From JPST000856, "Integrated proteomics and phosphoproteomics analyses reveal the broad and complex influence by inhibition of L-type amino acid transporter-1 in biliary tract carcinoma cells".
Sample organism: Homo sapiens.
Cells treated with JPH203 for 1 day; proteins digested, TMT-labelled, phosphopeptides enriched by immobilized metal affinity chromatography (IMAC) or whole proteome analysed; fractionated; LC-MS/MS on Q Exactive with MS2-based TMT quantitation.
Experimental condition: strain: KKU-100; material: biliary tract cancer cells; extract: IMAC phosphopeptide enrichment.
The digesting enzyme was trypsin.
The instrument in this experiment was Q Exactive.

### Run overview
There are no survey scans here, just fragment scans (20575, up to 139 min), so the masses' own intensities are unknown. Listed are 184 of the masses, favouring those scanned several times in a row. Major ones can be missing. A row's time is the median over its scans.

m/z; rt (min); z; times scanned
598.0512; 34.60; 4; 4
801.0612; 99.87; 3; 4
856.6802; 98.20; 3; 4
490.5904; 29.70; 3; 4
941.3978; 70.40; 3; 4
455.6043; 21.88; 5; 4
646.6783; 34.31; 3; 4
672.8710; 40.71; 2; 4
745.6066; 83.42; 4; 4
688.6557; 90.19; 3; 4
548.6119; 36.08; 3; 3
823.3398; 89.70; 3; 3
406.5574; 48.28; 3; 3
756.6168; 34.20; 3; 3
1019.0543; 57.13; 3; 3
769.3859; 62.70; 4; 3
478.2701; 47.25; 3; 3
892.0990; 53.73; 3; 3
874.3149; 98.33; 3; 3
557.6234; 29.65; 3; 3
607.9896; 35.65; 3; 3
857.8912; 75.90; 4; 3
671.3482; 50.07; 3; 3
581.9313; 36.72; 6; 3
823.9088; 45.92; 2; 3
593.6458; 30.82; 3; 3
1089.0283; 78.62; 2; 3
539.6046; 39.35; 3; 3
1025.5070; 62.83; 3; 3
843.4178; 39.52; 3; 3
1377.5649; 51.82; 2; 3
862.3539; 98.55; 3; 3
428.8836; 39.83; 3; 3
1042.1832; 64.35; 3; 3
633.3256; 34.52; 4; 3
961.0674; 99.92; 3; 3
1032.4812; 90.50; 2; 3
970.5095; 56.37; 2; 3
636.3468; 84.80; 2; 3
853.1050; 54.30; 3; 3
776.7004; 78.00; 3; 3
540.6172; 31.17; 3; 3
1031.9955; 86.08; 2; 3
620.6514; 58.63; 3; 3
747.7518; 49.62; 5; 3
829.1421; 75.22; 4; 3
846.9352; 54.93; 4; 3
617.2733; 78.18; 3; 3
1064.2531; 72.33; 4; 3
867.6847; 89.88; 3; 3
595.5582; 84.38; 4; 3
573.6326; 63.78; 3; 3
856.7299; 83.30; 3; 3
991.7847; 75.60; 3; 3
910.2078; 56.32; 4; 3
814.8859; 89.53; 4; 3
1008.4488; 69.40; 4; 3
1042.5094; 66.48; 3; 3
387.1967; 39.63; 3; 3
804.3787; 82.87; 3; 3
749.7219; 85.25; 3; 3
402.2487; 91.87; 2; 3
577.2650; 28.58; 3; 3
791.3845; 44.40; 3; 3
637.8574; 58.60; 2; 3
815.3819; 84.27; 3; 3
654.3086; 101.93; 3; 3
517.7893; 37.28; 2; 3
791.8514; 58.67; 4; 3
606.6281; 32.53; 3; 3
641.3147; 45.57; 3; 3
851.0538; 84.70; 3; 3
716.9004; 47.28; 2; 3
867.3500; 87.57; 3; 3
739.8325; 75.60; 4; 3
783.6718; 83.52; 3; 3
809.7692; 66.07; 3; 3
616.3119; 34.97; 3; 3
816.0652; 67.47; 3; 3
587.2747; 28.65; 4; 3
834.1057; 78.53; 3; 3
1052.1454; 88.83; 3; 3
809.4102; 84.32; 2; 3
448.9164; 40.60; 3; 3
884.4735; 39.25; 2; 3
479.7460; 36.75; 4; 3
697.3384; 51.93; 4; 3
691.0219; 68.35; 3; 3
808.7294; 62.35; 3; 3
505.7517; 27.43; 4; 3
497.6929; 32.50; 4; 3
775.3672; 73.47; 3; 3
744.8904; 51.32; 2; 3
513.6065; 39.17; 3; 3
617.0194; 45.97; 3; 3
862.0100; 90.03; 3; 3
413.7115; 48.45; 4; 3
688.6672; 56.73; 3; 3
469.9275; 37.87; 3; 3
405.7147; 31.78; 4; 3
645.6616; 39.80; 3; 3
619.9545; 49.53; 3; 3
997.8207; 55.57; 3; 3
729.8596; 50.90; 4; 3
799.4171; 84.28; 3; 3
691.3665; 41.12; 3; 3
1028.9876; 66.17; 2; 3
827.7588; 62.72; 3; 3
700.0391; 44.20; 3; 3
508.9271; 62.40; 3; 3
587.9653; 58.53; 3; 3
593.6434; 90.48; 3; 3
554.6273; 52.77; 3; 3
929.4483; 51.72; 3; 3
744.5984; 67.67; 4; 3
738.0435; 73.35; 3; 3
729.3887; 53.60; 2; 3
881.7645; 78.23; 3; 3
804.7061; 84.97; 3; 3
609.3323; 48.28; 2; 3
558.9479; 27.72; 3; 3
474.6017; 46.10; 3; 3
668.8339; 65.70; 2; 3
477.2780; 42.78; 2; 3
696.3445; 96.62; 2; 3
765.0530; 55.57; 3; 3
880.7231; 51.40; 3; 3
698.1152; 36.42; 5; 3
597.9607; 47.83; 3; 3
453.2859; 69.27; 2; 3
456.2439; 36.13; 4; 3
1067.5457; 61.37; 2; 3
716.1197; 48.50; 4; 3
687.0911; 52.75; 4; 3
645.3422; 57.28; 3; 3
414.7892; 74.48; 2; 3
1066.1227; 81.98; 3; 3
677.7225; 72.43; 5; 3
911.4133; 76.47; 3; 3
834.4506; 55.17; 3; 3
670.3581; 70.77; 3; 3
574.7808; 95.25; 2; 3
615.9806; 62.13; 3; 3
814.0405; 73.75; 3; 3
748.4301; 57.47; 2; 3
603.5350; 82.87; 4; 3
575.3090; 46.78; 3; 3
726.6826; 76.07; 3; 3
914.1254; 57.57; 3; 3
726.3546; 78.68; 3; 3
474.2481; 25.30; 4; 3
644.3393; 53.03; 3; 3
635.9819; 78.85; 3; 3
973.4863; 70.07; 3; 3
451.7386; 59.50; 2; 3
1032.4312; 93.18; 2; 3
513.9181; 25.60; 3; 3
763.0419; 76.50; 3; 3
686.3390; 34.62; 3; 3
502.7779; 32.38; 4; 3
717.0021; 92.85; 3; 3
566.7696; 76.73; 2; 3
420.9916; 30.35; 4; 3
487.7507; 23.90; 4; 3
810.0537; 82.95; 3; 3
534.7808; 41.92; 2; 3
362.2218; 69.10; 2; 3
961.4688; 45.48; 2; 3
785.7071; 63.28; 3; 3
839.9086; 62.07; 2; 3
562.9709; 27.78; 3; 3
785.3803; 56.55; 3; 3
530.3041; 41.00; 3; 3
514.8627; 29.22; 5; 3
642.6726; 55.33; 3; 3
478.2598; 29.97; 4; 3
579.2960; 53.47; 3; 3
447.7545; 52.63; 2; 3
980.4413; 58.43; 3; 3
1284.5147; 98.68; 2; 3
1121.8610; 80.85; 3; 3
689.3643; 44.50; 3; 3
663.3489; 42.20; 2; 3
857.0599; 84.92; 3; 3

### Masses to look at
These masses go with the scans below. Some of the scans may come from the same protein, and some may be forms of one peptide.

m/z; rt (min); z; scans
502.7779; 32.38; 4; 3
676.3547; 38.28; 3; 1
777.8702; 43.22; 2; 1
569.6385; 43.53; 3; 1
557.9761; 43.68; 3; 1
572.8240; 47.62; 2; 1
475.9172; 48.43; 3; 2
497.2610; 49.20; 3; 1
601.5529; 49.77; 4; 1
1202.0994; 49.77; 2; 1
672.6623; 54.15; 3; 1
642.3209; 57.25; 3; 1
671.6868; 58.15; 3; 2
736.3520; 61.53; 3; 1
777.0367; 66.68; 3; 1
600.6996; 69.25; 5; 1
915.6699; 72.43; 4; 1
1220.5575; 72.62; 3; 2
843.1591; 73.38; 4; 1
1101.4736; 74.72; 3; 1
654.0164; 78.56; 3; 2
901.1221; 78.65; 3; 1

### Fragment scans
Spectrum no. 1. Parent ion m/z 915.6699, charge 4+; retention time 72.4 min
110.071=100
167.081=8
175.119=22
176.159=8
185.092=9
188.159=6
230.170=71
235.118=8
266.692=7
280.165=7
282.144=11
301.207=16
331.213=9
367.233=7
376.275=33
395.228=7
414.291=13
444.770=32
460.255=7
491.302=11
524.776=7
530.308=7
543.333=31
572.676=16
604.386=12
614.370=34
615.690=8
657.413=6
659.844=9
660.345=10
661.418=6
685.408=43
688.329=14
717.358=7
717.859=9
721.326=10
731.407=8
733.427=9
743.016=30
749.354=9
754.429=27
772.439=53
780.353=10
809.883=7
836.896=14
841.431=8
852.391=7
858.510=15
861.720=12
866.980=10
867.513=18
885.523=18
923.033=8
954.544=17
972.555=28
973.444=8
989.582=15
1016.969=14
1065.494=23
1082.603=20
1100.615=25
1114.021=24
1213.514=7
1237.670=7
Fragment assignments:
| m/z | ion |
|---|---|
| 376.28 | y1 |
| 266.69 | y2^2 |
| 661.42 | y3 |
| 331.21 | y3^2 |
| 460.26 | y5^2 |
| 524.78 | y6^2 |
| 301.21 | b1 |
| 414.29 | b2 |
| 543.33 | b3 |
| 614.37 | b4 |
| 685.41 | b5 |
| 772.44 | b6 |
| 885.52 | b7 |
| 972.56 | b8 |
| 1100.62 | b9 |
| 1237.67 | b10 |
| 688.33 | y9-98^2 |
| 754.43 | b6-18 |
| 867.51 | b7-18 |
| 954.54 | b8-18 |
| 1082.60 | b9-18 |
| 657.41 | a5 |
| 235.12 | int HP |
| 110.07 | imm H |
| 230.17 | whole tag |
Possible sequences:
  [TMT6plex]-ALEAASLSQHPPS[Phospho]LC[Carbamidomethyl]ISDS[Phospho]EEEEEERK[TMT6plex] - 45%
  [TMT6plex]-ALEAASLSQHPPSLC[Carbamidomethyl]IS[Phospho]DS[Phospho]EEEEEERK[TMT6plex] - 45%
  [TMT6plex]-ALEAASLSQHPPS[Phospho]LC[Carbamidomethyl]IS[Phospho]DSEEEEEERK[TMT6plex] - 5%
Same sequence; the site is what is uncertain.
From: Ribosomal RNA-processing protein 8 (RRP8, O43159)

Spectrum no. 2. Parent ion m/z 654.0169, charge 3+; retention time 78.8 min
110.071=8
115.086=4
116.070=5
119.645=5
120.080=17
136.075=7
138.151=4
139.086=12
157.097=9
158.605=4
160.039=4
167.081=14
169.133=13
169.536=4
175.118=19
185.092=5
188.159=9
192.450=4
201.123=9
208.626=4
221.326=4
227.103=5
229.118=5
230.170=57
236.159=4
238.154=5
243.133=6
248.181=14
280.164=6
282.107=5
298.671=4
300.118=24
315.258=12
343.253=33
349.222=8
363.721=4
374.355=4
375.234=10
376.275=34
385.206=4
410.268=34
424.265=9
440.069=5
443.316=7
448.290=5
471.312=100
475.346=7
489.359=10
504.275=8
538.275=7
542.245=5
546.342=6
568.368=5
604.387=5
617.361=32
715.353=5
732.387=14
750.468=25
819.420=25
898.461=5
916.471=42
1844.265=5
Fragment assignments:
| m/z | ion |
|---|---|
| 175.12 | y1 |
| 375.23 | y3 |
| 504.28 | y4 |
| 617.36 | y5 |
| 732.39 | y6 |
| 819.42 | y7 |
| 916.47 | y8 |
| 343.25 | b1 |
| 471.31 | b2 |
| 568.37 | b3 |
| 898.46 | y8-18 |
| 750.47 | b5-98 |
| 315.26 | a1 |
| 443.32 | a2 |
| 157.10 | int PS-28 |
| 167.08 | int PS-18 |
| 185.09 | int PS |
| 201.12 | int IS |
| 229.12 | int DI |
| 243.13 | int IE |
| 282.11 | int PSD-18 |
| 300.12 | int PSD |
| 542.25 | int PSDIE |
| 230.17 | whole tag |
Possible sequences:
  [TMT6plex]-LQPLS[Phospho]PVPSDIEISR - 99%
From: Monofunctional C1-tetrahydrofolate synthase, mitochondrial (MTHFD1L, Q6UB35)

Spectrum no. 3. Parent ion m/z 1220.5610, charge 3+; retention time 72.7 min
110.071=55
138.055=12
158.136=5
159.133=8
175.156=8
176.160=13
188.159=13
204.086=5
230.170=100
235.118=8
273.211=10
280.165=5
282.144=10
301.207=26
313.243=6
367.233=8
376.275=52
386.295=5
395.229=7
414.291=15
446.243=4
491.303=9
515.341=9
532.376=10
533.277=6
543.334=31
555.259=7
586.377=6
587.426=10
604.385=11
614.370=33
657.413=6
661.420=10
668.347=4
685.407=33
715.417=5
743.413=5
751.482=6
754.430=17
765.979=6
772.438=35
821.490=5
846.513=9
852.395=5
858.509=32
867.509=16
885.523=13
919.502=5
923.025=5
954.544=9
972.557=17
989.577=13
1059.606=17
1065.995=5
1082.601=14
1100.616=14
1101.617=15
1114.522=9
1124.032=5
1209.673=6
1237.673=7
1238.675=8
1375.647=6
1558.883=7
Fragment assignments:
| m/z | ion |
|---|---|
| 376.28 | y1 |
| 532.38 | y2 |
| 661.42 | y3 |
| 919.50 | y5 |
| 301.21 | b1 |
| 414.29 | b2 |
| 543.33 | b3 |
| 614.37 | b4 |
| 685.41 | b5 |
| 772.44 | b6 |
| 885.52 | b7 |
| 972.56 | b8 |
| 1100.62 | b9 |
| 1237.67 | b10 |
| 1375.65 | y9-98 |
| 754.43 | b6-18 |
| 867.51 | b7-18 |
| 954.54 | b8-18 |
| 1082.60 | b9-18 |
| 273.21 | a1 |
| 386.30 | a2 |
| 515.34 | a3 |
| 586.38 | a4 |
| 657.41 | a5 |
| 1209.67 | a10 |
| 235.12 | int HP |
| 110.07 | imm H |
| 230.17 | whole tag |
| 1101.62 | b9+i |
| 1238.68 | b10+i |
Possible sequences:
  [TMT6plex]-ALEAASLSQHPPS[Phospho]LC[Carbamidomethyl]ISDS[Phospho]EEEEEERK[TMT6plex] - 50%
  [TMT6plex]-ALEAASLSQHPPSLC[Carbamidomethyl]IS[Phospho]DS[Phospho]EEEEEERK[TMT6plex] - 40%
  [TMT6plex]-ALEAASLSQHPPS[Phospho]LC[Carbamidomethyl]IS[Phospho]DSEEEEEERK[TMT6plex] - 10%
Same sequence; the site is what is uncertain.
From: Ribosomal RNA-processing protein 8 (RRP8, O43159)

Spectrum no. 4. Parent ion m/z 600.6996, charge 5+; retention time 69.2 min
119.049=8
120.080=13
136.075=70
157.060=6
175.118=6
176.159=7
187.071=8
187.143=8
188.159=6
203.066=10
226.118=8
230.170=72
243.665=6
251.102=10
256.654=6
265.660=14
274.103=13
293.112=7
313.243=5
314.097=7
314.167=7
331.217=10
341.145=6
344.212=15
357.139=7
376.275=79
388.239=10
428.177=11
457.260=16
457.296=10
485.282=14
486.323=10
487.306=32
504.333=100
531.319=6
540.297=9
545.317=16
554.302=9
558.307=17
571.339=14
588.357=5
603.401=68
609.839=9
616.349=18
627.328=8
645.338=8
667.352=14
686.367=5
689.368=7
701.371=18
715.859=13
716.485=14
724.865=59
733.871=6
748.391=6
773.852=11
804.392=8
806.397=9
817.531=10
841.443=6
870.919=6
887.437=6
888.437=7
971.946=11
Fragment assignments:
| m/z | ion |
|---|---|
| 376.28 | y1 |
| 504.33 | y2 |
| 603.40 | y3 |
| 716.49 | y4 |
| 817.53 | y5 |
| 331.22 | b1 |
| 388.24 | b2 |
| 773.85 | b10^2 |
| 486.32 | y2-18 |
| 487.31 | y2-17 |
| 457.26 | b3-98 |
| 558.31 | b4-98 |
| 645.34 | b5-98 |
| 545.32 | b7-98^2 |
| 609.84 | b8-98^2 |
| 667.35 | b9-98^2 |
| 724.87 | b10-98^2 |
| 806.40 | b11-98^2 |
| 870.92 | b12-98^2 |
| 971.95 | b14-98^2 |
| 187.07 | int DA |
| 203.07 | int SD |
| 274.10 | int SDA |
| 293.11 | int YE |
| 689.37 | int SK[TMT6plex]ED |
| 136.08 | imm Y |
| 230.17 | whole tag |
Possible sequences:
  [TMT6plex]-TGS[Phospho]TSSK[TMT6plex]EDDYESDAATIVQK[TMT6plex] - 80%
  [TMT6plex]-TGST[Phospho]SSK[TMT6plex]EDDYESDAATIVQK[TMT6plex] - 10%
  [TMT6plex]-TGSTS[Phospho]SK[TMT6plex]EDDYESDAATIVQK[TMT6plex] - 5%
Same sequence; the site is what is uncertain.
From: E3 ubiquitin-protein ligase UBR4 (UBR4, Q5T4S7)

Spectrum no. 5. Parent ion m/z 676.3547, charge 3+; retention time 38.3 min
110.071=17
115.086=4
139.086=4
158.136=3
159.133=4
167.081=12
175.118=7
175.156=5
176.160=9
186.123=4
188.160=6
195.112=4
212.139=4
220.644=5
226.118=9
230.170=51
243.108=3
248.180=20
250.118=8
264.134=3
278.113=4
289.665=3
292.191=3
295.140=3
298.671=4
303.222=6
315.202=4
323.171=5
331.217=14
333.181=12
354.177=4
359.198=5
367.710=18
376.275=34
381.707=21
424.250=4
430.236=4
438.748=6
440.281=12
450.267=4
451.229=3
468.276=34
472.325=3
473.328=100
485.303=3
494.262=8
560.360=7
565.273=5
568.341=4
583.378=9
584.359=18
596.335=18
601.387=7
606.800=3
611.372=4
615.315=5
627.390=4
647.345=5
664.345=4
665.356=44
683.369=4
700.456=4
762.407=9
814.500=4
Fragment assignments:
| m/z | ion |
|---|---|
| 376.28 | y1 |
| 473.33 | y2 |
| 601.39 | y3 |
| 700.46 | y4 |
| 814.50 | y5 |
| 331.22 | b1 |
| 468.28 | b2 |
| 596.34 | b3 |
| 298.67 | b3^2 |
| 583.38 | y3-18 |
| 584.36 | y3-17 |
| 450.27 | b2-18 |
| 289.67 | b3-18^2 |
| 665.36 | b4-98 |
| 333.18 | b4-98^2 |
| 762.41 | b5-98 |
| 381.71 | b5-98^2 |
| 430.24 | b6-98^2 |
| 494.26 | b7-98^2 |
| 615.32 | b9-98^2 |
| 303.22 | a1 |
| 440.28 | a2 |
| 568.34 | a3 |
| 195.11 | int PP |
| 226.12 | int PQ |
| 243.11 | int QN |
| 323.17 | int PPQ |
| 354.18 | int PQQ |
| 451.23 | int PPQQ |
| 565.27 | int PPQQN |
| 664.35 | int PPQQNV |
| 110.07 | imm H |
| 230.17 | whole tag |
Possible sequences:
  [TMT6plex]-THQS[Phospho]PPQQNVQPK[TMT6plex] - 99%
From: Bromodomain-containing protein 4 (BRD4, O60885)

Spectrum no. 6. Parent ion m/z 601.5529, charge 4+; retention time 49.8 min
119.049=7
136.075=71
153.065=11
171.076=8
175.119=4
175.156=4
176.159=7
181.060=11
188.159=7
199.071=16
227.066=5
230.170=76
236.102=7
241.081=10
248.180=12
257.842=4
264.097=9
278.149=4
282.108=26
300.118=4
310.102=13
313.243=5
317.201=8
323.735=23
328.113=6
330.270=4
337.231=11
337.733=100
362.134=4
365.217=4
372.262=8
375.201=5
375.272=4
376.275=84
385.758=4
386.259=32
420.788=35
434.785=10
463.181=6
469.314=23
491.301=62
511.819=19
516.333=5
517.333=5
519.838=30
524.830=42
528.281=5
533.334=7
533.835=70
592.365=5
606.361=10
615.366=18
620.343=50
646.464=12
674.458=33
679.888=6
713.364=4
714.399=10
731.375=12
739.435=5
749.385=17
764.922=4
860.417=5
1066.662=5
Fragment assignments:
| m/z | ion |
|---|---|
| 376.28 | y1 |
| 491.30 | y2 |
| 620.34 | y3 |
| 749.39 | y4 |
| 317.20 | b1 |
| 674.46 | b2 |
| 337.73 | b2^2 |
| 386.26 | b3^2 |
| 434.79 | b4^2 |
| 1066.66 | b6 |
| 533.84 | b6^2 |
| 615.37 | b7^2 |
| 679.89 | b8^2 |
| 731.38 | y4-18 |
| 860.42 | y5-18 |
| 524.83 | b6-18^2 |
| 606.36 | b7-18^2 |
| 714.40 | b9-98^2 |
| 646.46 | a2 |
| 136.08 | imm Y |
| 230.17 | whole tag |
Possible sequences:
  [TMT6plex]-SK[TMT6plex]PPPTYES[Phospho]EEEDK[TMT6plex] - 95%
From: Bromodomain-containing protein 4 (BRD4, O60885)

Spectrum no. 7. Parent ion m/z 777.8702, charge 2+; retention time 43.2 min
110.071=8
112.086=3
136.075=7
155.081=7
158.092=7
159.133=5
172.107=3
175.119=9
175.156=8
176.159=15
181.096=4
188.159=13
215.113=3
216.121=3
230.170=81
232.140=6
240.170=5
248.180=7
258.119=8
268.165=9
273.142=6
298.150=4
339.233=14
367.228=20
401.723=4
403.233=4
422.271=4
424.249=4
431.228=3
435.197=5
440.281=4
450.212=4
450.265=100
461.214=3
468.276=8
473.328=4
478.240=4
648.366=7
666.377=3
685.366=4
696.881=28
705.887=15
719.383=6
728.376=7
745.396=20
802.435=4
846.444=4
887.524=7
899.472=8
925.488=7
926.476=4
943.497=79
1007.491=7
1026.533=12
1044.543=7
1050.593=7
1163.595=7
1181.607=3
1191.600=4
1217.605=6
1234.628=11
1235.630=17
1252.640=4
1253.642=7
Fragment assignments: no ion series assigned
Possible sequences: no confident match

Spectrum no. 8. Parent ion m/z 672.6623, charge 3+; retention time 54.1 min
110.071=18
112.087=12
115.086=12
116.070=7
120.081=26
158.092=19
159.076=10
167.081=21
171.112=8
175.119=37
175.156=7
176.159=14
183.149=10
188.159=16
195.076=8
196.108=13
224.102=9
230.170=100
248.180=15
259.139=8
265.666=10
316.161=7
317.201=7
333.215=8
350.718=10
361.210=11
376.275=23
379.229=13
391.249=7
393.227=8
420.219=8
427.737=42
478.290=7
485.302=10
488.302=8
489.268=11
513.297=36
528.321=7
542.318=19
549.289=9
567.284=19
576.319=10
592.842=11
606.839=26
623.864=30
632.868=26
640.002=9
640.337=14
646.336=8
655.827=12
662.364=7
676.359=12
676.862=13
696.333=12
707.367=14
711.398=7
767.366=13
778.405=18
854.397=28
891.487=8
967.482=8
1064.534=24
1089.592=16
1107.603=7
Fragment assignments:
| m/z | ion |
|---|---|
| 175.12 | y1 |
| 420.22 | y4 |
| 567.28 | y5 |
| 696.33 | y6 |
| 767.37 | y7 |
| 854.40 | y8 |
| 967.48 | y9 |
| 1064.53 | y10 |
| 317.20 | b1 |
| 265.67 | b3^2 |
| 393.23 | b6^2 |
| 158.09 | y1-17 |
| 259.14 | y2-17 |
| 316.16 | y3-17 |
| 513.30 | b3-17 |
| 711.40 | b5-17 |
| 427.74 | b7-98^2 |
| 576.32 | b10-98^2 |
| 676.36 | b12-98^2 |
| 640.00 | prec-98^3 |
| 112.09 | imm R-17 |
| 120.08 | imm F |
| 230.17 | whole tag |
| 640.34 | prec-98^3+i |
| 676.86 | b12-98^2+i |
Possible sequences:
  [TMT6plex]-SGRPTGS[Phospho]PLSAEFSGTR - 99%
From: Tensin-3 (TNS3, Q68CZ2)

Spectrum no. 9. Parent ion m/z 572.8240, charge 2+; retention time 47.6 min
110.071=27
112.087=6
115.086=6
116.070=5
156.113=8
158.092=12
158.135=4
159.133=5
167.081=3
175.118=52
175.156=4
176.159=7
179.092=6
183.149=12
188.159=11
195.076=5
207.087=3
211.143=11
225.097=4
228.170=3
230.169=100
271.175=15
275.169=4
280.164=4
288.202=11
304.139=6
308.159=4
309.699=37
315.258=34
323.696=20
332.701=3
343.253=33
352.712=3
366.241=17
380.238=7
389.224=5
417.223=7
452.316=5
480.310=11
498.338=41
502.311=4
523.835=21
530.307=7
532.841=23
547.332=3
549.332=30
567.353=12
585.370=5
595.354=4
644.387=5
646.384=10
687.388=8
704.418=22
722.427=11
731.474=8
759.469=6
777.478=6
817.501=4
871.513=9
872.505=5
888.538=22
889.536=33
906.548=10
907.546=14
Fragment assignments:
| m/z | ion |
|---|---|
| 175.12 | y1 |
| 288.20 | y2 |
| 498.34 | y4 |
| 343.25 | b1 |
| 480.31 | b2 |
| 158.09 | y1-17 |
| 271.18 | y2-17 |
| 704.42 | y6-98 |
| 352.71 | y6-98^2 |
| 549.33 | b3-98 |
| 646.38 | b4-98 |
| 323.70 | b4-98^2 |
| 759.47 | b5-98 |
| 380.24 | b5-98^2 |
| 315.26 | a1 |
| 452.32 | a2 |
| 523.84 | prec-98^2 |
| 183.15 | int PI-28 |
| 211.14 | int PI |
| 110.07 | imm H |
| 112.09 | imm R-17 |
| 230.17 | whole tag |
Possible sequences:
  [TMT6plex]-IHS[Phospho]PIIR - 99%
From: Bromodomain-containing protein 4 (BRD4, O60885)

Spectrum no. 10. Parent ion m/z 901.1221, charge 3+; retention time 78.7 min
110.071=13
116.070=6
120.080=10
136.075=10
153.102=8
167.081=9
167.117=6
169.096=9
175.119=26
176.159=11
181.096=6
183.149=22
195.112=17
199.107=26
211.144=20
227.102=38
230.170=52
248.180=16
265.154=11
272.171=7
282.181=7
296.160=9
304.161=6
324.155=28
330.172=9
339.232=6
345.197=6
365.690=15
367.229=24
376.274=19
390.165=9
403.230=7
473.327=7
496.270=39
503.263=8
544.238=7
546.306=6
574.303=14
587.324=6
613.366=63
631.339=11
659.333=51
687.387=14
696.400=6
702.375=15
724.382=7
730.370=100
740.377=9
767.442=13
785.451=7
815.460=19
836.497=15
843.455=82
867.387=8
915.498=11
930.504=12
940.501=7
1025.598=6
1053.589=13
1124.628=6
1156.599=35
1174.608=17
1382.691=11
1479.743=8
Fragment assignments:
| m/z | ion |
|---|---|
| 175.12 | y1 |
| 304.16 | y2 |
| 403.23 | y3 |
| 613.37 | y5 |
| 367.23 | b1 |
| 496.27 | b2 |
| 659.33 | b3 |
| 330.17 | b3^2 |
| 730.37 | b4 |
| 365.69 | b4^2 |
| 843.46 | b5 |
| 940.50 | b6 |
| 1053.59 | b7 |
| 1124.63 | b8 |
| 696.40 | y6-98 |
| 767.44 | y7-98 |
| 930.50 | y8-98 |
| 1156.60 | y10-98 |
| 1382.69 | y12-98 |
| 1479.74 | y13-98 |
| 740.38 | y13-98^2 |
| 339.23 | a1 |
| 631.34 | a3 |
| 702.38 | a4 |
| 815.46 | a5 |
| 1025.60 | a7 |
| 167.12 | int PP-28 |
| 169.10 | int AP |
| 183.15 | int LP-28 |
| 195.11 | int PP |
| 199.11 | int PE-28 |
| 211.14 | int LP |
| 227.10 | int PE |
| 282.18 | int ALP |
| 324.16 | int PPE |
| 390.17 | int PEY |
| 110.07 | imm H |
| 136.08 | imm Y |
| 230.17 | whole tag |
Possible sequences:
  [TMT6plex]-HEYALPLAPPEPEYAT[Phospho]PIVER - 99%
From: Discoidin, CUB and LCCL domain-containing protein 1 (DCBLD1, Q8N8Z6)

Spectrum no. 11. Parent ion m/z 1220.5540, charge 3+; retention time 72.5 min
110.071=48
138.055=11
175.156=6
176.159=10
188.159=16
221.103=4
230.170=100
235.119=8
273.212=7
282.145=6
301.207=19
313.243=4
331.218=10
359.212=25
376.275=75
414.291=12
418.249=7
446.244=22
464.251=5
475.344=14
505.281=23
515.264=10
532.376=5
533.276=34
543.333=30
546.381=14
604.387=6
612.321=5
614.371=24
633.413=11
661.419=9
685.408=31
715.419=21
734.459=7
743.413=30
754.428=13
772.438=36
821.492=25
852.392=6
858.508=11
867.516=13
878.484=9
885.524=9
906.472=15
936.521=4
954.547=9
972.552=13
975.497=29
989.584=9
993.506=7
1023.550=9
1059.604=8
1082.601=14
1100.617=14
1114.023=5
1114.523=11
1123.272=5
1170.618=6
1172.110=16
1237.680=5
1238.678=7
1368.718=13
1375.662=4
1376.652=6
Fragment assignments:
| m/z | ion |
|---|---|
| 376.28 | y1 |
| 532.38 | y2 |
| 661.42 | y3 |
| 301.21 | b1 |
| 414.29 | b2 |
| 543.33 | b3 |
| 614.37 | b4 |
| 685.41 | b5 |
| 772.44 | b6 |
| 885.52 | b7 |
| 972.55 | b8 |
| 1100.62 | b9 |
| 1237.68 | b10 |
| 1375.66 | y9-98 |
| 754.43 | b6-18 |
| 867.52 | b7-18 |
| 954.55 | b8-18 |
| 1082.60 | b9-18 |
| 273.21 | a1 |
| 110.07 | imm H |
| 230.17 | whole tag |
| 1238.68 | b10+i |
Possible sequences:
  [TMT6plex]-ALEAASLSQHPPS[Phospho]LC[Carbamidomethyl]ISDS[Phospho]EEEEEERK[TMT6plex] - 45%
  [TMT6plex]-ALEAASLSQHPPSLC[Carbamidomethyl]IS[Phospho]DS[Phospho]EEEEEERK[TMT6plex] - 40%
  [TMT6plex]-ALEAASLSQHPPS[Phospho]LC[Carbamidomethyl]IS[Phospho]DSEEEEEERK[TMT6plex] - 10%
Same sequence; the site is what is uncertain.
From: Ribosomal RNA-processing protein 8 (RRP8, O43159)

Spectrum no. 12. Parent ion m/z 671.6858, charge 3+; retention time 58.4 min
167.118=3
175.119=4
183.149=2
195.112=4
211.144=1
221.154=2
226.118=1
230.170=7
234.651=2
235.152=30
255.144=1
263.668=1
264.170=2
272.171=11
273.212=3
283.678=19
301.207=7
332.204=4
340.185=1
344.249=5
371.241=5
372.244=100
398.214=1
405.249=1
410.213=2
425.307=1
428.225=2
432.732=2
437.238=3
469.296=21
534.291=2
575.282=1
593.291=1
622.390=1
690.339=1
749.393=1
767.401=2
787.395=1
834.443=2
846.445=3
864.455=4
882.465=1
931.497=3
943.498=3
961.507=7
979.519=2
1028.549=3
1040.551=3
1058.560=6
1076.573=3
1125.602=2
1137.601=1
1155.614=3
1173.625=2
Fragment assignments:
| m/z | ion |
|---|---|
| 175.12 | y1 |
| 272.17 | y2 |
| 301.21 | b1 |
| 372.24 | b2 |
| 469.30 | b3 |
| 255.14 | y2-17 |
| 428.23 | y4-98 |
| 767.40 | y7-98 |
| 864.46 | y8-98 |
| 432.73 | y8-98^2 |
| 961.51 | y9-98 |
| 1058.56 | y10-98 |
| 1155.61 | y11-98 |
| 273.21 | a1 |
| 344.25 | a2 |
| 167.12 | int PP-28 |
| 183.15 | int PL-28 |
| 195.11 | int PP |
| 211.14 | int PL |
| 340.19 | int PLE |
| 405.25 | int PPPL |
| 437.24 | int PPLE |
| 534.29 | int PPPLE |
| 230.17 | whole tag |
Possible sequences:
  [TMT6plex]-AAPPPPPPPPPLESS[Phospho]PR - 75%
  [TMT6plex]-AAPPPPPPPPPLES[Phospho]SPR - 20%
Same sequence; the site is what is uncertain.
From: E3 ubiquitin-protein ligase UBR4 (UBR4, Q5T4S7)

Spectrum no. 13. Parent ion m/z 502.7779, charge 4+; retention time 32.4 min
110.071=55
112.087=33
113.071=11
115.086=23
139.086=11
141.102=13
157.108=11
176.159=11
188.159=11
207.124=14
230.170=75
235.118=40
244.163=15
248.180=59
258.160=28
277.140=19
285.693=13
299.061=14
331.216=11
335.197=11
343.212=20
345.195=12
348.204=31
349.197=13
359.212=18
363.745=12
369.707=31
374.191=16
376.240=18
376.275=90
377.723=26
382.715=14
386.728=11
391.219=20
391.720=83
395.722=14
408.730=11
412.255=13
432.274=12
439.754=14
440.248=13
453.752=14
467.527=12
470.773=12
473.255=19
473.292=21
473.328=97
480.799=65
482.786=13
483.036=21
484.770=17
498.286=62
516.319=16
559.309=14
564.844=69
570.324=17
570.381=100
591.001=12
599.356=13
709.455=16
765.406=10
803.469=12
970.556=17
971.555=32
Fragment assignments:
| m/z | ion |
|---|---|
| 376.28 | y1 |
| 473.33 | y2 |
| 570.38 | y3 |
| 285.69 | y3^2 |
| 363.75 | y4^2 |
| 432.27 | y5^2 |
| 480.80 | y6^2 |
| 516.32 | y7^2 |
| 564.84 | y8^2 |
| 359.21 | b1 |
| 258.16 | b2^2 |
| 709.46 | y4-17 |
| 599.36 | y9-98^2 |
| 498.29 | b2-17 |
| 348.20 | b4-18^2 |
| 391.72 | b5-98^2 |
| 440.25 | b6-98^2 |
| 331.22 | a1 |
| 207.12 | int PH-28 |
| 235.12 | int PH |
| 391.22 | int PHR |
| 559.31 | int PAPHR |
| 110.07 | imm H |
| 112.09 | imm R-17 |
| 230.17 | whole tag |
Possible sequences:
  [TMT6plex]-ERPTS[Phospho]PAPHRPPK[TMT6plex] - 90%
  [TMT6plex]-ERPT[Phospho]SPAPHRPPK[TMT6plex] - 10%
Same sequence; the site is what is uncertain.
From: NAD-dependent protein deacylase sirtuin-6 (SIRT6, Q8N6T7)

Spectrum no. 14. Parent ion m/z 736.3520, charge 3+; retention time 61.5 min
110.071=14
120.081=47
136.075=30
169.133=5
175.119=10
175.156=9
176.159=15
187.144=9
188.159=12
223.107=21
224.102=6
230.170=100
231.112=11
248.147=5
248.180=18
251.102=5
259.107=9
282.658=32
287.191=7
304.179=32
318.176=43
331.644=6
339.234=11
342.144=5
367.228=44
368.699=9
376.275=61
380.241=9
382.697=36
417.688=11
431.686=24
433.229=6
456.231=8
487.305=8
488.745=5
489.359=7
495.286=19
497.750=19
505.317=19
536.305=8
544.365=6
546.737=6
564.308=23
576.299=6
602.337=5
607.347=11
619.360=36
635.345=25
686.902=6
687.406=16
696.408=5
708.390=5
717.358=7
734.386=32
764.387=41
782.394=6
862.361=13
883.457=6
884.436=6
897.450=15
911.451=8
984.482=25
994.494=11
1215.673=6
Fragment assignments:
| m/z | ion |
|---|---|
| 376.28 | y1 |
| 505.32 | y2 |
| 619.36 | y3 |
| 734.39 | y4 |
| 897.45 | y5 |
| 984.48 | y6 |
| 367.23 | b1 |
| 495.29 | b2 |
| 248.15 | b2^2 |
| 331.64 | b3^2 |
| 862.36 | b5 |
| 431.69 | b5^2 |
| 487.31 | y2-18 |
| 602.34 | y3-17 |
| 717.36 | y4-17 |
| 564.31 | b3-98 |
| 282.66 | b3-98^2 |
| 635.35 | b4-98 |
| 318.18 | b4-98^2 |
| 764.39 | b5-98 |
| 382.70 | b5-98^2 |
| 911.45 | b6-98 |
| 456.23 | b6-98^2 |
| 546.74 | b7-18^2 |
| 339.23 | a1 |
| 223.11 | int SY-28 |
| 251.10 | int SY |
| 110.07 | imm H |
| 120.08 | imm F |
| 136.08 | imm Y |
| 230.17 | whole tag |
Possible sequences:
  [TMT6plex]-HQS[Phospho]AEFTISYDNEK[TMT6plex] - 99%
From: Discoidin, CUB and LCCL domain-containing protein 1 (DCBLD1, Q8N8Z6)

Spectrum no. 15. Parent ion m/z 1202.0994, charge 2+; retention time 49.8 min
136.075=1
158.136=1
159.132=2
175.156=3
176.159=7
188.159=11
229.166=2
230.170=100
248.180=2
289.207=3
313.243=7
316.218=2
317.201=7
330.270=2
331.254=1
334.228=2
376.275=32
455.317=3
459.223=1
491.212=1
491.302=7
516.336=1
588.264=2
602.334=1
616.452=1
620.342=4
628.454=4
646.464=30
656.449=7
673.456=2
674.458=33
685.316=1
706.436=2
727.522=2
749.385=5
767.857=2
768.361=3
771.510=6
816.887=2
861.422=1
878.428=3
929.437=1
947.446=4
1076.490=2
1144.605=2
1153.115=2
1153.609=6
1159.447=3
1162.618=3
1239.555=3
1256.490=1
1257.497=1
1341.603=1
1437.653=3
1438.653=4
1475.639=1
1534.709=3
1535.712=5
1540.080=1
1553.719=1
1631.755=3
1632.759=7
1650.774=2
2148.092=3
The same neutral mass as scan 6, at another charge and at about the same time. Recurring here: scan 6's b1, b2, y1, y2, y3 and y4.
Fragment assignments:
| m/z | ion |
|---|---|
| 376.28 | y1 |
| 491.30 | y2 |
| 620.34 | y3 |
| 749.39 | y4 |
| 878.43 | y5 |
| 317.20 | b1 |
| 674.46 | b2 |
| 771.51 | b3 |
| 602.33 | y3-18 |
| 947.45 | y6-98 |
| 1076.49 | y7-98 |
| 1239.56 | y8-98 |
| 1437.65 | y10-98 |
| 1534.71 | y11-98 |
| 767.86 | y11-98^2 |
| 1631.76 | y12-98 |
| 656.45 | b2-18 |
| 289.21 | a1 |
| 646.46 | a2 |
| 1153.12 | prec-98^2 |
| 455.32 | int K[TMT6plex]P |
| 459.22 | int PPTY |
| 491.21 | int PTYE |
| 588.26 | int PPTYE |
| 685.32 | int PPPTYE |
| 136.08 | imm Y |
| 230.17 | whole tag |
| 768.36 | y11-98^2+i |
| 1438.65 | y10-98+i |
| 1535.71 | y11-98+i |
Possible sequences:
  [TMT6plex]-SK[TMT6plex]PPPTYES[Phospho]EEEDK[TMT6plex] - 98%
From: Bromodomain-containing protein 4 (BRD4, O60885)

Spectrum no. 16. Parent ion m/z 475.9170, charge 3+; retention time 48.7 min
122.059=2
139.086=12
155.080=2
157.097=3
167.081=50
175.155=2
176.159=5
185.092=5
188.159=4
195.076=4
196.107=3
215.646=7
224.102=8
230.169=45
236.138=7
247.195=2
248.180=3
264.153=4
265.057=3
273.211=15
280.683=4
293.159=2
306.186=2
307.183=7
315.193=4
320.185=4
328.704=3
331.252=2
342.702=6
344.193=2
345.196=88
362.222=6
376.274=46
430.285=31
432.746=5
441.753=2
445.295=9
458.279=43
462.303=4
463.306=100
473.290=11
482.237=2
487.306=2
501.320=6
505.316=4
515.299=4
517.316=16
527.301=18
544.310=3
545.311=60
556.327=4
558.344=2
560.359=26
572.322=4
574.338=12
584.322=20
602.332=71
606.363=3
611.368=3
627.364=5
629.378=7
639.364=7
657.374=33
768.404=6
Fragment assignments:
| m/z | ion |
|---|---|
| 376.27 | y1 |
| 463.31 | y2 |
| 560.36 | y3 |
| 280.68 | y3^2 |
| 345.20 | b1 |
| 458.28 | b2 |
| 545.31 | b3 |
| 602.33 | b4 |
| 445.30 | y2-18 |
| 629.38 | y4-98 |
| 315.19 | y4-98^2 |
| 527.30 | b3-18 |
| 584.32 | b4-18 |
| 768.40 | b6-98 |
| 430.29 | a2 |
| 517.32 | a3 |
| 574.34 | a4 |
| 155.08 | int GP |
| 157.10 | int PS-28 |
| 167.08 | int PS-18 |
| 185.09 | int PS |
| 265.06 | int PS[Phospho] |
| 230.17 | whole tag |
Possible sequences:
  [TMT6plex]-DISGPS[Phospho]PSK[TMT6plex] - 99%
From: Methylthioribulose-1-phosphate dehydratase (APIP, Q96GX9)

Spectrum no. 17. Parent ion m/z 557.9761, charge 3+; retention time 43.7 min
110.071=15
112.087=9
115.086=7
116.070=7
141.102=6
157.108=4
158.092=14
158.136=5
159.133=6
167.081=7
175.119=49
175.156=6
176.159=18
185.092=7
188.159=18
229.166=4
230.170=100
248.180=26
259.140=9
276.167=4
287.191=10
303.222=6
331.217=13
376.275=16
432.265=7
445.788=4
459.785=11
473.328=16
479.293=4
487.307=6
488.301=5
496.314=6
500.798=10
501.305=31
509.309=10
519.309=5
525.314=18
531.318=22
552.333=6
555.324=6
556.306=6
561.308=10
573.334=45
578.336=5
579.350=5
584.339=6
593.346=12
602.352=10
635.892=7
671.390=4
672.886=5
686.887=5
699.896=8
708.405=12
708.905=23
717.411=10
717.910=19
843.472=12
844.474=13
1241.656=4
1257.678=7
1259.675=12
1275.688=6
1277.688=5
Fragment assignments:
| m/z | ion |
|---|---|
| 175.12 | y1 |
| 276.17 | y2 |
| 573.33 | y5 |
| 556.31 | y7^2 |
| 331.22 | b1 |
| 432.27 | b2 |
| 561.31 | b3 |
| 459.79 | b4^2 |
| 157.11 | y1-18 |
| 158.09 | y1-17 |
| 259.14 | y2-17 |
| 555.32 | y5-18 |
| 501.31 | b5-98^2 |
| 593.35 | b7-98^2 |
| 303.22 | a1 |
| 525.31 | prec-98^3 |
| 112.09 | imm R-17 |
| 230.17 | whole tag |
Possible sequences:
  [TMT6plex]-TTEK[TMT6plex]T[Phospho]PSLTR - 99%
From: E3 ubiquitin-protein ligase XIAP (XIAP, P98170)

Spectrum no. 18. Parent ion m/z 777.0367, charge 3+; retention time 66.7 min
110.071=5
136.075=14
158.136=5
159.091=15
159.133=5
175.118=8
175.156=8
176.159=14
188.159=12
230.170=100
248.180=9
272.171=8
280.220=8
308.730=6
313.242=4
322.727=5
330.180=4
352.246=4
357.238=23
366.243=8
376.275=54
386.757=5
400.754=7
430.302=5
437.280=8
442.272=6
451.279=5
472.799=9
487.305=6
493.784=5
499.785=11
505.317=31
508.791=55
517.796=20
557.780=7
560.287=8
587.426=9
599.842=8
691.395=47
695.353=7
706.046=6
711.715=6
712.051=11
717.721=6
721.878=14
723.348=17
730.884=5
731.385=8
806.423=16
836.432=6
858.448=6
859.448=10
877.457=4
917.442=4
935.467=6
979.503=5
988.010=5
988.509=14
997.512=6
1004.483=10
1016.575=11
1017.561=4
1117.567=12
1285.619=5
Fragment assignments:
| m/z | ion |
|---|---|
| 376.28 | y1 |
| 505.32 | y2 |
| 691.40 | y3 |
| 806.42 | y4 |
| 935.47 | y5 |
| 587.43 | b1 |
| 322.73 | b2^2 |
| 557.78 | b6^2 |
| 487.31 | y2-18 |
| 1004.48 | y6-98 |
| 1117.57 | y7-98 |
| 357.24 | b3-98^2 |
| 400.75 | b4-98^2 |
| 451.28 | b5-98^2 |
| 1016.58 | b6-98 |
| 508.79 | b6-98^2 |
| 159.09 | imm W |
| 230.17 | whole tag |
Possible sequences:
  [TMT6plex]-K[TMT6plex]GS[Phospho]STDIS[Phospho]EDWEK[TMT6plex] - 65%
  [TMT6plex]-K[TMT6plex]GSS[Phospho]TDIS[Phospho]EDWEK[TMT6plex] - 30%
Same sequence; the site is what is uncertain.
From: BSD domain-containing protein 1 (BSDC1, Q9NW68)

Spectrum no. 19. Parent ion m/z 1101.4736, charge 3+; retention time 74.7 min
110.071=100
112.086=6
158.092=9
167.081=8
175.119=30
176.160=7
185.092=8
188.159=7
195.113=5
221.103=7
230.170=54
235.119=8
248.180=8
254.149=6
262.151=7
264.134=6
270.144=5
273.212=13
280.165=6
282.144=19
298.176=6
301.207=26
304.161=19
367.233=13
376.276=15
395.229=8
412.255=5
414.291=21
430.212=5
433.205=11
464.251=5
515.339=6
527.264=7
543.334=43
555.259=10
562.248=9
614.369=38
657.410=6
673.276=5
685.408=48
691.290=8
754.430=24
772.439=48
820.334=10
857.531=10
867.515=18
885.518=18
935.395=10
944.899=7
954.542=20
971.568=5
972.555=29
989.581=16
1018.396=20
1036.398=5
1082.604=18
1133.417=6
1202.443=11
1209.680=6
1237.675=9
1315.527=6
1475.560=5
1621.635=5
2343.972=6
Fragment assignments:
| m/z | ion |
|---|---|
| 175.12 | y1 |
| 304.16 | y2 |
| 433.21 | y3 |
| 562.25 | y4 |
| 691.29 | y5 |
| 820.33 | y6 |
| 301.21 | b1 |
| 414.29 | b2 |
| 543.33 | b3 |
| 614.37 | b4 |
| 685.41 | b5 |
| 772.44 | b6 |
| 885.52 | b7 |
| 972.56 | b8 |
| 1237.68 | b10 |
| 158.09 | y1-17 |
| 673.28 | y5-18 |
| 1018.40 | y8-98 |
| 1133.42 | y9-98 |
| 754.43 | b6-18 |
| 867.52 | b7-18 |
| 954.54 | b8-18 |
| 1082.60 | b9-18 |
| 273.21 | a1 |
| 515.34 | a3 |
| 657.41 | a5 |
| 857.53 | a7 |
| 1209.68 | a10 |
| 167.08 | int PS-18 |
| 185.09 | int PS |
| 195.11 | int PP |
| 235.12 | int HP |
| 264.13 | int PPS-18 |
| 280.17 | int PSL-18 |
| 282.14 | int PPS |
| 298.18 | int PSL |
| 395.23 | int PPSL |
| 555.26 | int PPSLC[Carbamidomethyl] |
| 110.07 | imm H |
| 112.09 | imm R-17 |
| 230.17 | whole tag |
Possible sequences:
  [TMT6plex]-ALEAASLSQHPPSLC[Carbamidomethyl]IS[Phospho]DS[Phospho]EEEEEER - 65%
  [TMT6plex]-ALEAASLSQHPPS[Phospho]LC[Carbamidomethyl]ISDS[Phospho]EEEEEER - 25%
  [TMT6plex]-ALEAASLSQHPPS[Phospho]LC[Carbamidomethyl]IS[Phospho]DSEEEEEER - 5%
Same sequence; the site is what is uncertain.
From: Ribosomal RNA-processing protein 8 (RRP8, O43159)

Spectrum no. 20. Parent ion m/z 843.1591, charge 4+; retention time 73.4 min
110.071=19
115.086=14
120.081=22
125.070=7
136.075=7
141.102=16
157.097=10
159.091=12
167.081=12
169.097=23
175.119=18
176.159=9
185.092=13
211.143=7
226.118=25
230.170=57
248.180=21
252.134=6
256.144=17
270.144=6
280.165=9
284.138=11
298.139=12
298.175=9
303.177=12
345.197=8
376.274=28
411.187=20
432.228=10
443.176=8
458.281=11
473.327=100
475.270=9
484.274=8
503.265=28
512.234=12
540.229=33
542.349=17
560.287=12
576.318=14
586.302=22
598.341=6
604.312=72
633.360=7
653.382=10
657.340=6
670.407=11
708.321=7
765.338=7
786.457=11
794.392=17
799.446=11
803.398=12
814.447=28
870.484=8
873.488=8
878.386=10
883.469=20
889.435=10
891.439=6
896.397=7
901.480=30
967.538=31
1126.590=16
Fragment assignments:
| m/z | ion |
|---|---|
| 376.27 | y1 |
| 473.33 | y2 |
| 345.20 | b1 |
| 432.23 | b2 |
| 503.27 | b3 |
| 604.31 | b4 |
| 814.45 | b6 |
| 901.48 | b7 |
| 1126.59 | b9 |
| 542.35 | y3-98 |
| 670.41 | y4-98 |
| 799.45 | y5-98 |
| 870.48 | y6-98 |
| 967.54 | y7-98 |
| 484.27 | y7-98^2 |
| 586.30 | b4-18 |
| 883.47 | b7-18 |
| 475.27 | a3 |
| 576.32 | a4 |
| 786.46 | a6 |
| 873.49 | a7 |
| 141.10 | int PA-28 |
| 157.10 | int SP-28 |
| 167.08 | int SP-18 |
| 169.10 | int PA |
| 185.09 | int SP |
| 211.14 | int PL |
| 226.12 | int PQ |
| 252.13 | int ATP-18 |
| 256.14 | int PW-28 |
| 270.14 | int ATP |
| 280.17 | int PLS-18 |
| 284.14 | int PW |
| 298.14 | int EPA |
| 298.18 | int PLS |
| 411.19 | int PPSE |
| 443.18 | int PSEE |
| 540.23 | int PPSEE |
| 159.09 | imm W |
| 230.17 | whole tag |
Possible sequences:
  [TMT6plex]-DSATPLSPQPPSEEPATSPWPAEQS[Phospho]PK[TMT6plex] - 99%
From: Signal peptide peptidase-like 2B (SPPL2B, Q8TCT7)

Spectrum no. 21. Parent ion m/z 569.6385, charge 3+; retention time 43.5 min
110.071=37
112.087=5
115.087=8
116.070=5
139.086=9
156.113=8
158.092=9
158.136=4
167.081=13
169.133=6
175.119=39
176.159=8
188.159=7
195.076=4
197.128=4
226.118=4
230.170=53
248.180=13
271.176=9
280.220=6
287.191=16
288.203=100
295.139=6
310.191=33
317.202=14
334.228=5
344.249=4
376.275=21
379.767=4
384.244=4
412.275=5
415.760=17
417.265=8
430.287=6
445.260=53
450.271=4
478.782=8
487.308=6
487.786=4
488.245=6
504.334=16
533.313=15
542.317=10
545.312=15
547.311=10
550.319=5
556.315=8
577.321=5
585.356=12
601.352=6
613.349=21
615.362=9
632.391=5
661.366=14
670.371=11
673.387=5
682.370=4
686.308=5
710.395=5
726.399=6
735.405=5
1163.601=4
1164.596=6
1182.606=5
Fragment assignments:
| m/z | ion |
|---|---|
| 175.12 | y1 |
| 288.20 | y2 |
| 710.40 | y6 |
| 415.76 | b3^2 |
| 158.09 | y1-17 |
| 271.18 | y2-17 |
| 450.27 | b4-98^2 |
| 478.78 | b5-98^2 |
| 547.31 | b6-98^2 |
| 661.37 | b8-98^2 |
| 110.07 | imm H |
| 112.09 | imm R-17 |
| 230.17 | whole tag |
Possible sequences:
  [TMT6plex]-K[TMT6plex]QDS[Phospho]GHLDLR - 99%
From: N(6)-adenosine-methyltransferase catalytic subunit METTL3 (METTL3, Q86U44)

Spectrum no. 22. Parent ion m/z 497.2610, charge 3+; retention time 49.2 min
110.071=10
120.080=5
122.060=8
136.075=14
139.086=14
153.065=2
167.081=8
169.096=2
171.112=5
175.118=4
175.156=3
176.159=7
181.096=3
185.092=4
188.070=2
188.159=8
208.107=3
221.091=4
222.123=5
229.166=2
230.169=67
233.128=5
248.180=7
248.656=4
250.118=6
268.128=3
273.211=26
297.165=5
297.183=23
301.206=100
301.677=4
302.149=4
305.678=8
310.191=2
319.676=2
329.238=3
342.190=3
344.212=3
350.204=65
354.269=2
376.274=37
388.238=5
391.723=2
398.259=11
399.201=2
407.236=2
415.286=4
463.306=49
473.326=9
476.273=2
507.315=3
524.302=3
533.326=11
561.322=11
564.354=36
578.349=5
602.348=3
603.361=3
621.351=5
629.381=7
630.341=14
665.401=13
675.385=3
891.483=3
Fragment assignments:
| m/z | ion |
|---|---|
| 376.27 | y1 |
| 463.31 | y2 |
| 564.35 | y3 |
| 665.40 | y4 |
| 301.21 | b1 |
| 398.26 | b2 |
| 561.32 | b3 |
| 630.34 | b4-98 |
| 273.21 | a1 |
| 533.33 | a3 |
| 136.08 | imm Y |
| 230.17 | whole tag |
Possible sequences:
  [TMT6plex]-APYS[Phospho]PTTSK[TMT6plex] - 99%
From: Deubiquitinating protein VCPIP1 (VCPIP1, Q96JH7)

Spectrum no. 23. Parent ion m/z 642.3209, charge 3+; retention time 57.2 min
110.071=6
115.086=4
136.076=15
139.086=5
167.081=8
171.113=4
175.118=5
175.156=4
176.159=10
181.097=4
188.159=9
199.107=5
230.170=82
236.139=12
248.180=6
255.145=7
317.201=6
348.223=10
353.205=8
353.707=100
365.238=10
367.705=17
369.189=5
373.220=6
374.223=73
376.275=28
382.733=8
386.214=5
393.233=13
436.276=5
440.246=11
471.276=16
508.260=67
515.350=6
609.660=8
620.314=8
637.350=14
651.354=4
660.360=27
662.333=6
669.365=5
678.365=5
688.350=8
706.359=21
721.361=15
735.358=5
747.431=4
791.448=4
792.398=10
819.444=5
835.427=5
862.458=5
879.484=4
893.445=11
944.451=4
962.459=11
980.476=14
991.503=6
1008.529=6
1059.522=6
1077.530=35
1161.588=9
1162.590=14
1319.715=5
Fragment assignments:
| m/z | ion |
|---|---|
| 376.28 | y1 |
| 348.22 | y3^2 |
| 393.23 | b1 |
| 508.26 | b2 |
| 706.36 | b4 |
| 819.44 | b5 |
| 515.35 | y2-17 |
| 382.73 | y4-98^2 |
| 879.48 | y5-98 |
| 440.25 | y5-98^2 |
| 1008.53 | y6-98 |
| 1319.72 | y9-98 |
| 660.36 | y9-98^2 |
| 688.35 | b4-18 |
| 365.24 | a1 |
| 678.37 | a4 |
| 791.45 | a5 |
| 609.66 | prec-98^3 |
| 136.08 | imm Y |
| 230.17 | whole tag |
Possible sequences:
  [TMT6plex]-YDPTIEDS[Phospho]YRK[TMT6plex] - 99%
From: Ras-related protein Rap-1A (RAP1A, P62834) (or a close relative)

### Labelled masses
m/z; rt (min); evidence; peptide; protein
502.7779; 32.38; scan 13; [TMT6plex]-ERPTS[Phospho]PAPHRPPK[TMT6plex] (site uncertain); SIRT6
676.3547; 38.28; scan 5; [TMT6plex]-THQS[Phospho]PPQQNVQPK[TMT6plex]; BRD4
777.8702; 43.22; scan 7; no label; -
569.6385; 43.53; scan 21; [TMT6plex]-K[TMT6plex]QDS[Phospho]GHLDLR; METTL3
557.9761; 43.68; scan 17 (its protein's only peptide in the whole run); [TMT6plex]-TTEK[TMT6plex]T[Phospho]PSLTR; XIAP (rests on one peptide)
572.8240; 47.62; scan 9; [TMT6plex]-IHS[Phospho]PIIR; BRD4
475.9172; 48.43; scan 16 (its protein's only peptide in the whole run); [TMT6plex]-DISGPS[Phospho]PSK[TMT6plex]; APIP (rests on one peptide)
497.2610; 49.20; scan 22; [TMT6plex]-APYS[Phospho]PTTSK[TMT6plex]; VCPIP1
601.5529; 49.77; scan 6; [TMT6plex]-SK[TMT6plex]PPPTYES[Phospho]EEEDK[TMT6plex]; BRD4
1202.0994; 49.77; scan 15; [TMT6plex]-SK[TMT6plex]PPPTYES[Phospho]EEEDK[TMT6plex]; BRD4
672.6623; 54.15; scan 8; [TMT6plex]-SGRPTGS[Phospho]PLSAEFSGTR; TNS3
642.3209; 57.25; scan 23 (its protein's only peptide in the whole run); [TMT6plex]-YDPTIEDS[Phospho]YRK[TMT6plex]; RAP1A (or a close relative) (rests on one peptide)
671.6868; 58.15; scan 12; [TMT6plex]-AAPPPPPPPPPLESS[Phospho]PR (site uncertain); UBR4
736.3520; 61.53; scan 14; [TMT6plex]-HQS[Phospho]AEFTISYDNEK[TMT6plex]; DCBLD1
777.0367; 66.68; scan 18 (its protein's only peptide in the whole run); [TMT6plex]-K[TMT6plex]GS[Phospho]STDIS[Phospho]EDWEK[TMT6plex] (site uncertain); BSDC1 (rests on one peptide)
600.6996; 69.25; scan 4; [TMT6plex]-TGS[Phospho]TSSK[TMT6plex]EDDYESDAATIVQK[TMT6plex] (site uncertain); UBR4
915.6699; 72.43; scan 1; [TMT6plex]-ALEAASLSQHPPS[Phospho]LC[Carbamidomethyl]ISDS[Phospho]EEEEEERK[TMT6plex] (site uncertain); RRP8
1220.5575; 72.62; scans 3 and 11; [TMT6plex]-ALEAASLSQHPPS[Phospho]LC[Carbamidomethyl]ISDS[Phospho]EEEEEERK[TMT6plex] (site uncertain); RRP8
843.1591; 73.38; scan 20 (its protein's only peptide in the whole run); [TMT6plex]-DSATPLSPQPPSEEPATSPWPAEQS[Phospho]PK[TMT6plex]; SPPL2B (rests on one peptide)
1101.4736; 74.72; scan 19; [TMT6plex]-ALEAASLSQHPPSLC[Carbamidomethyl]IS[Phospho]DS[Phospho]EEEEEER (site uncertain); RRP8
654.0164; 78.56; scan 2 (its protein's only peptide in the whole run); [TMT6plex]-LQPLS[Phospho]PVPSDIEISR; MTHFD1L (rests on one peptide)
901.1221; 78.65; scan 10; [TMT6plex]-HEYALPLAPPEPEYAT[Phospho]PIVER; DCBLD1

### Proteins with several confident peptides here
- Scans 1, 3, 11 and 19: 2 peptides of Ribosomal RNA-processing protein 8 (RRP8, O43159). These scans cover residues 46-72 of its 456 residues.
- Scans 4 and 12: 2 peptides of E3 ubiquitin-protein ligase UBR4 (UBR4, Q5T4S7). These scans cover residues 360-380 and 606-622 of its 5183 residues.
- Scans 5, 6, 9 and 15: 3 peptides of Bromodomain-containing protein 4 (BRD4, O60885). These scans cover residues 593-606, 1080-1092 and 1115-1121 of its 1362 residues.
- Scans 10 and 14: 2 peptides of Discoidin, CUB and LCCL domain-containing protein 1 (DCBLD1, Q8N8Z6). These scans cover residues 511-524 and 587-607 of its 715 residues.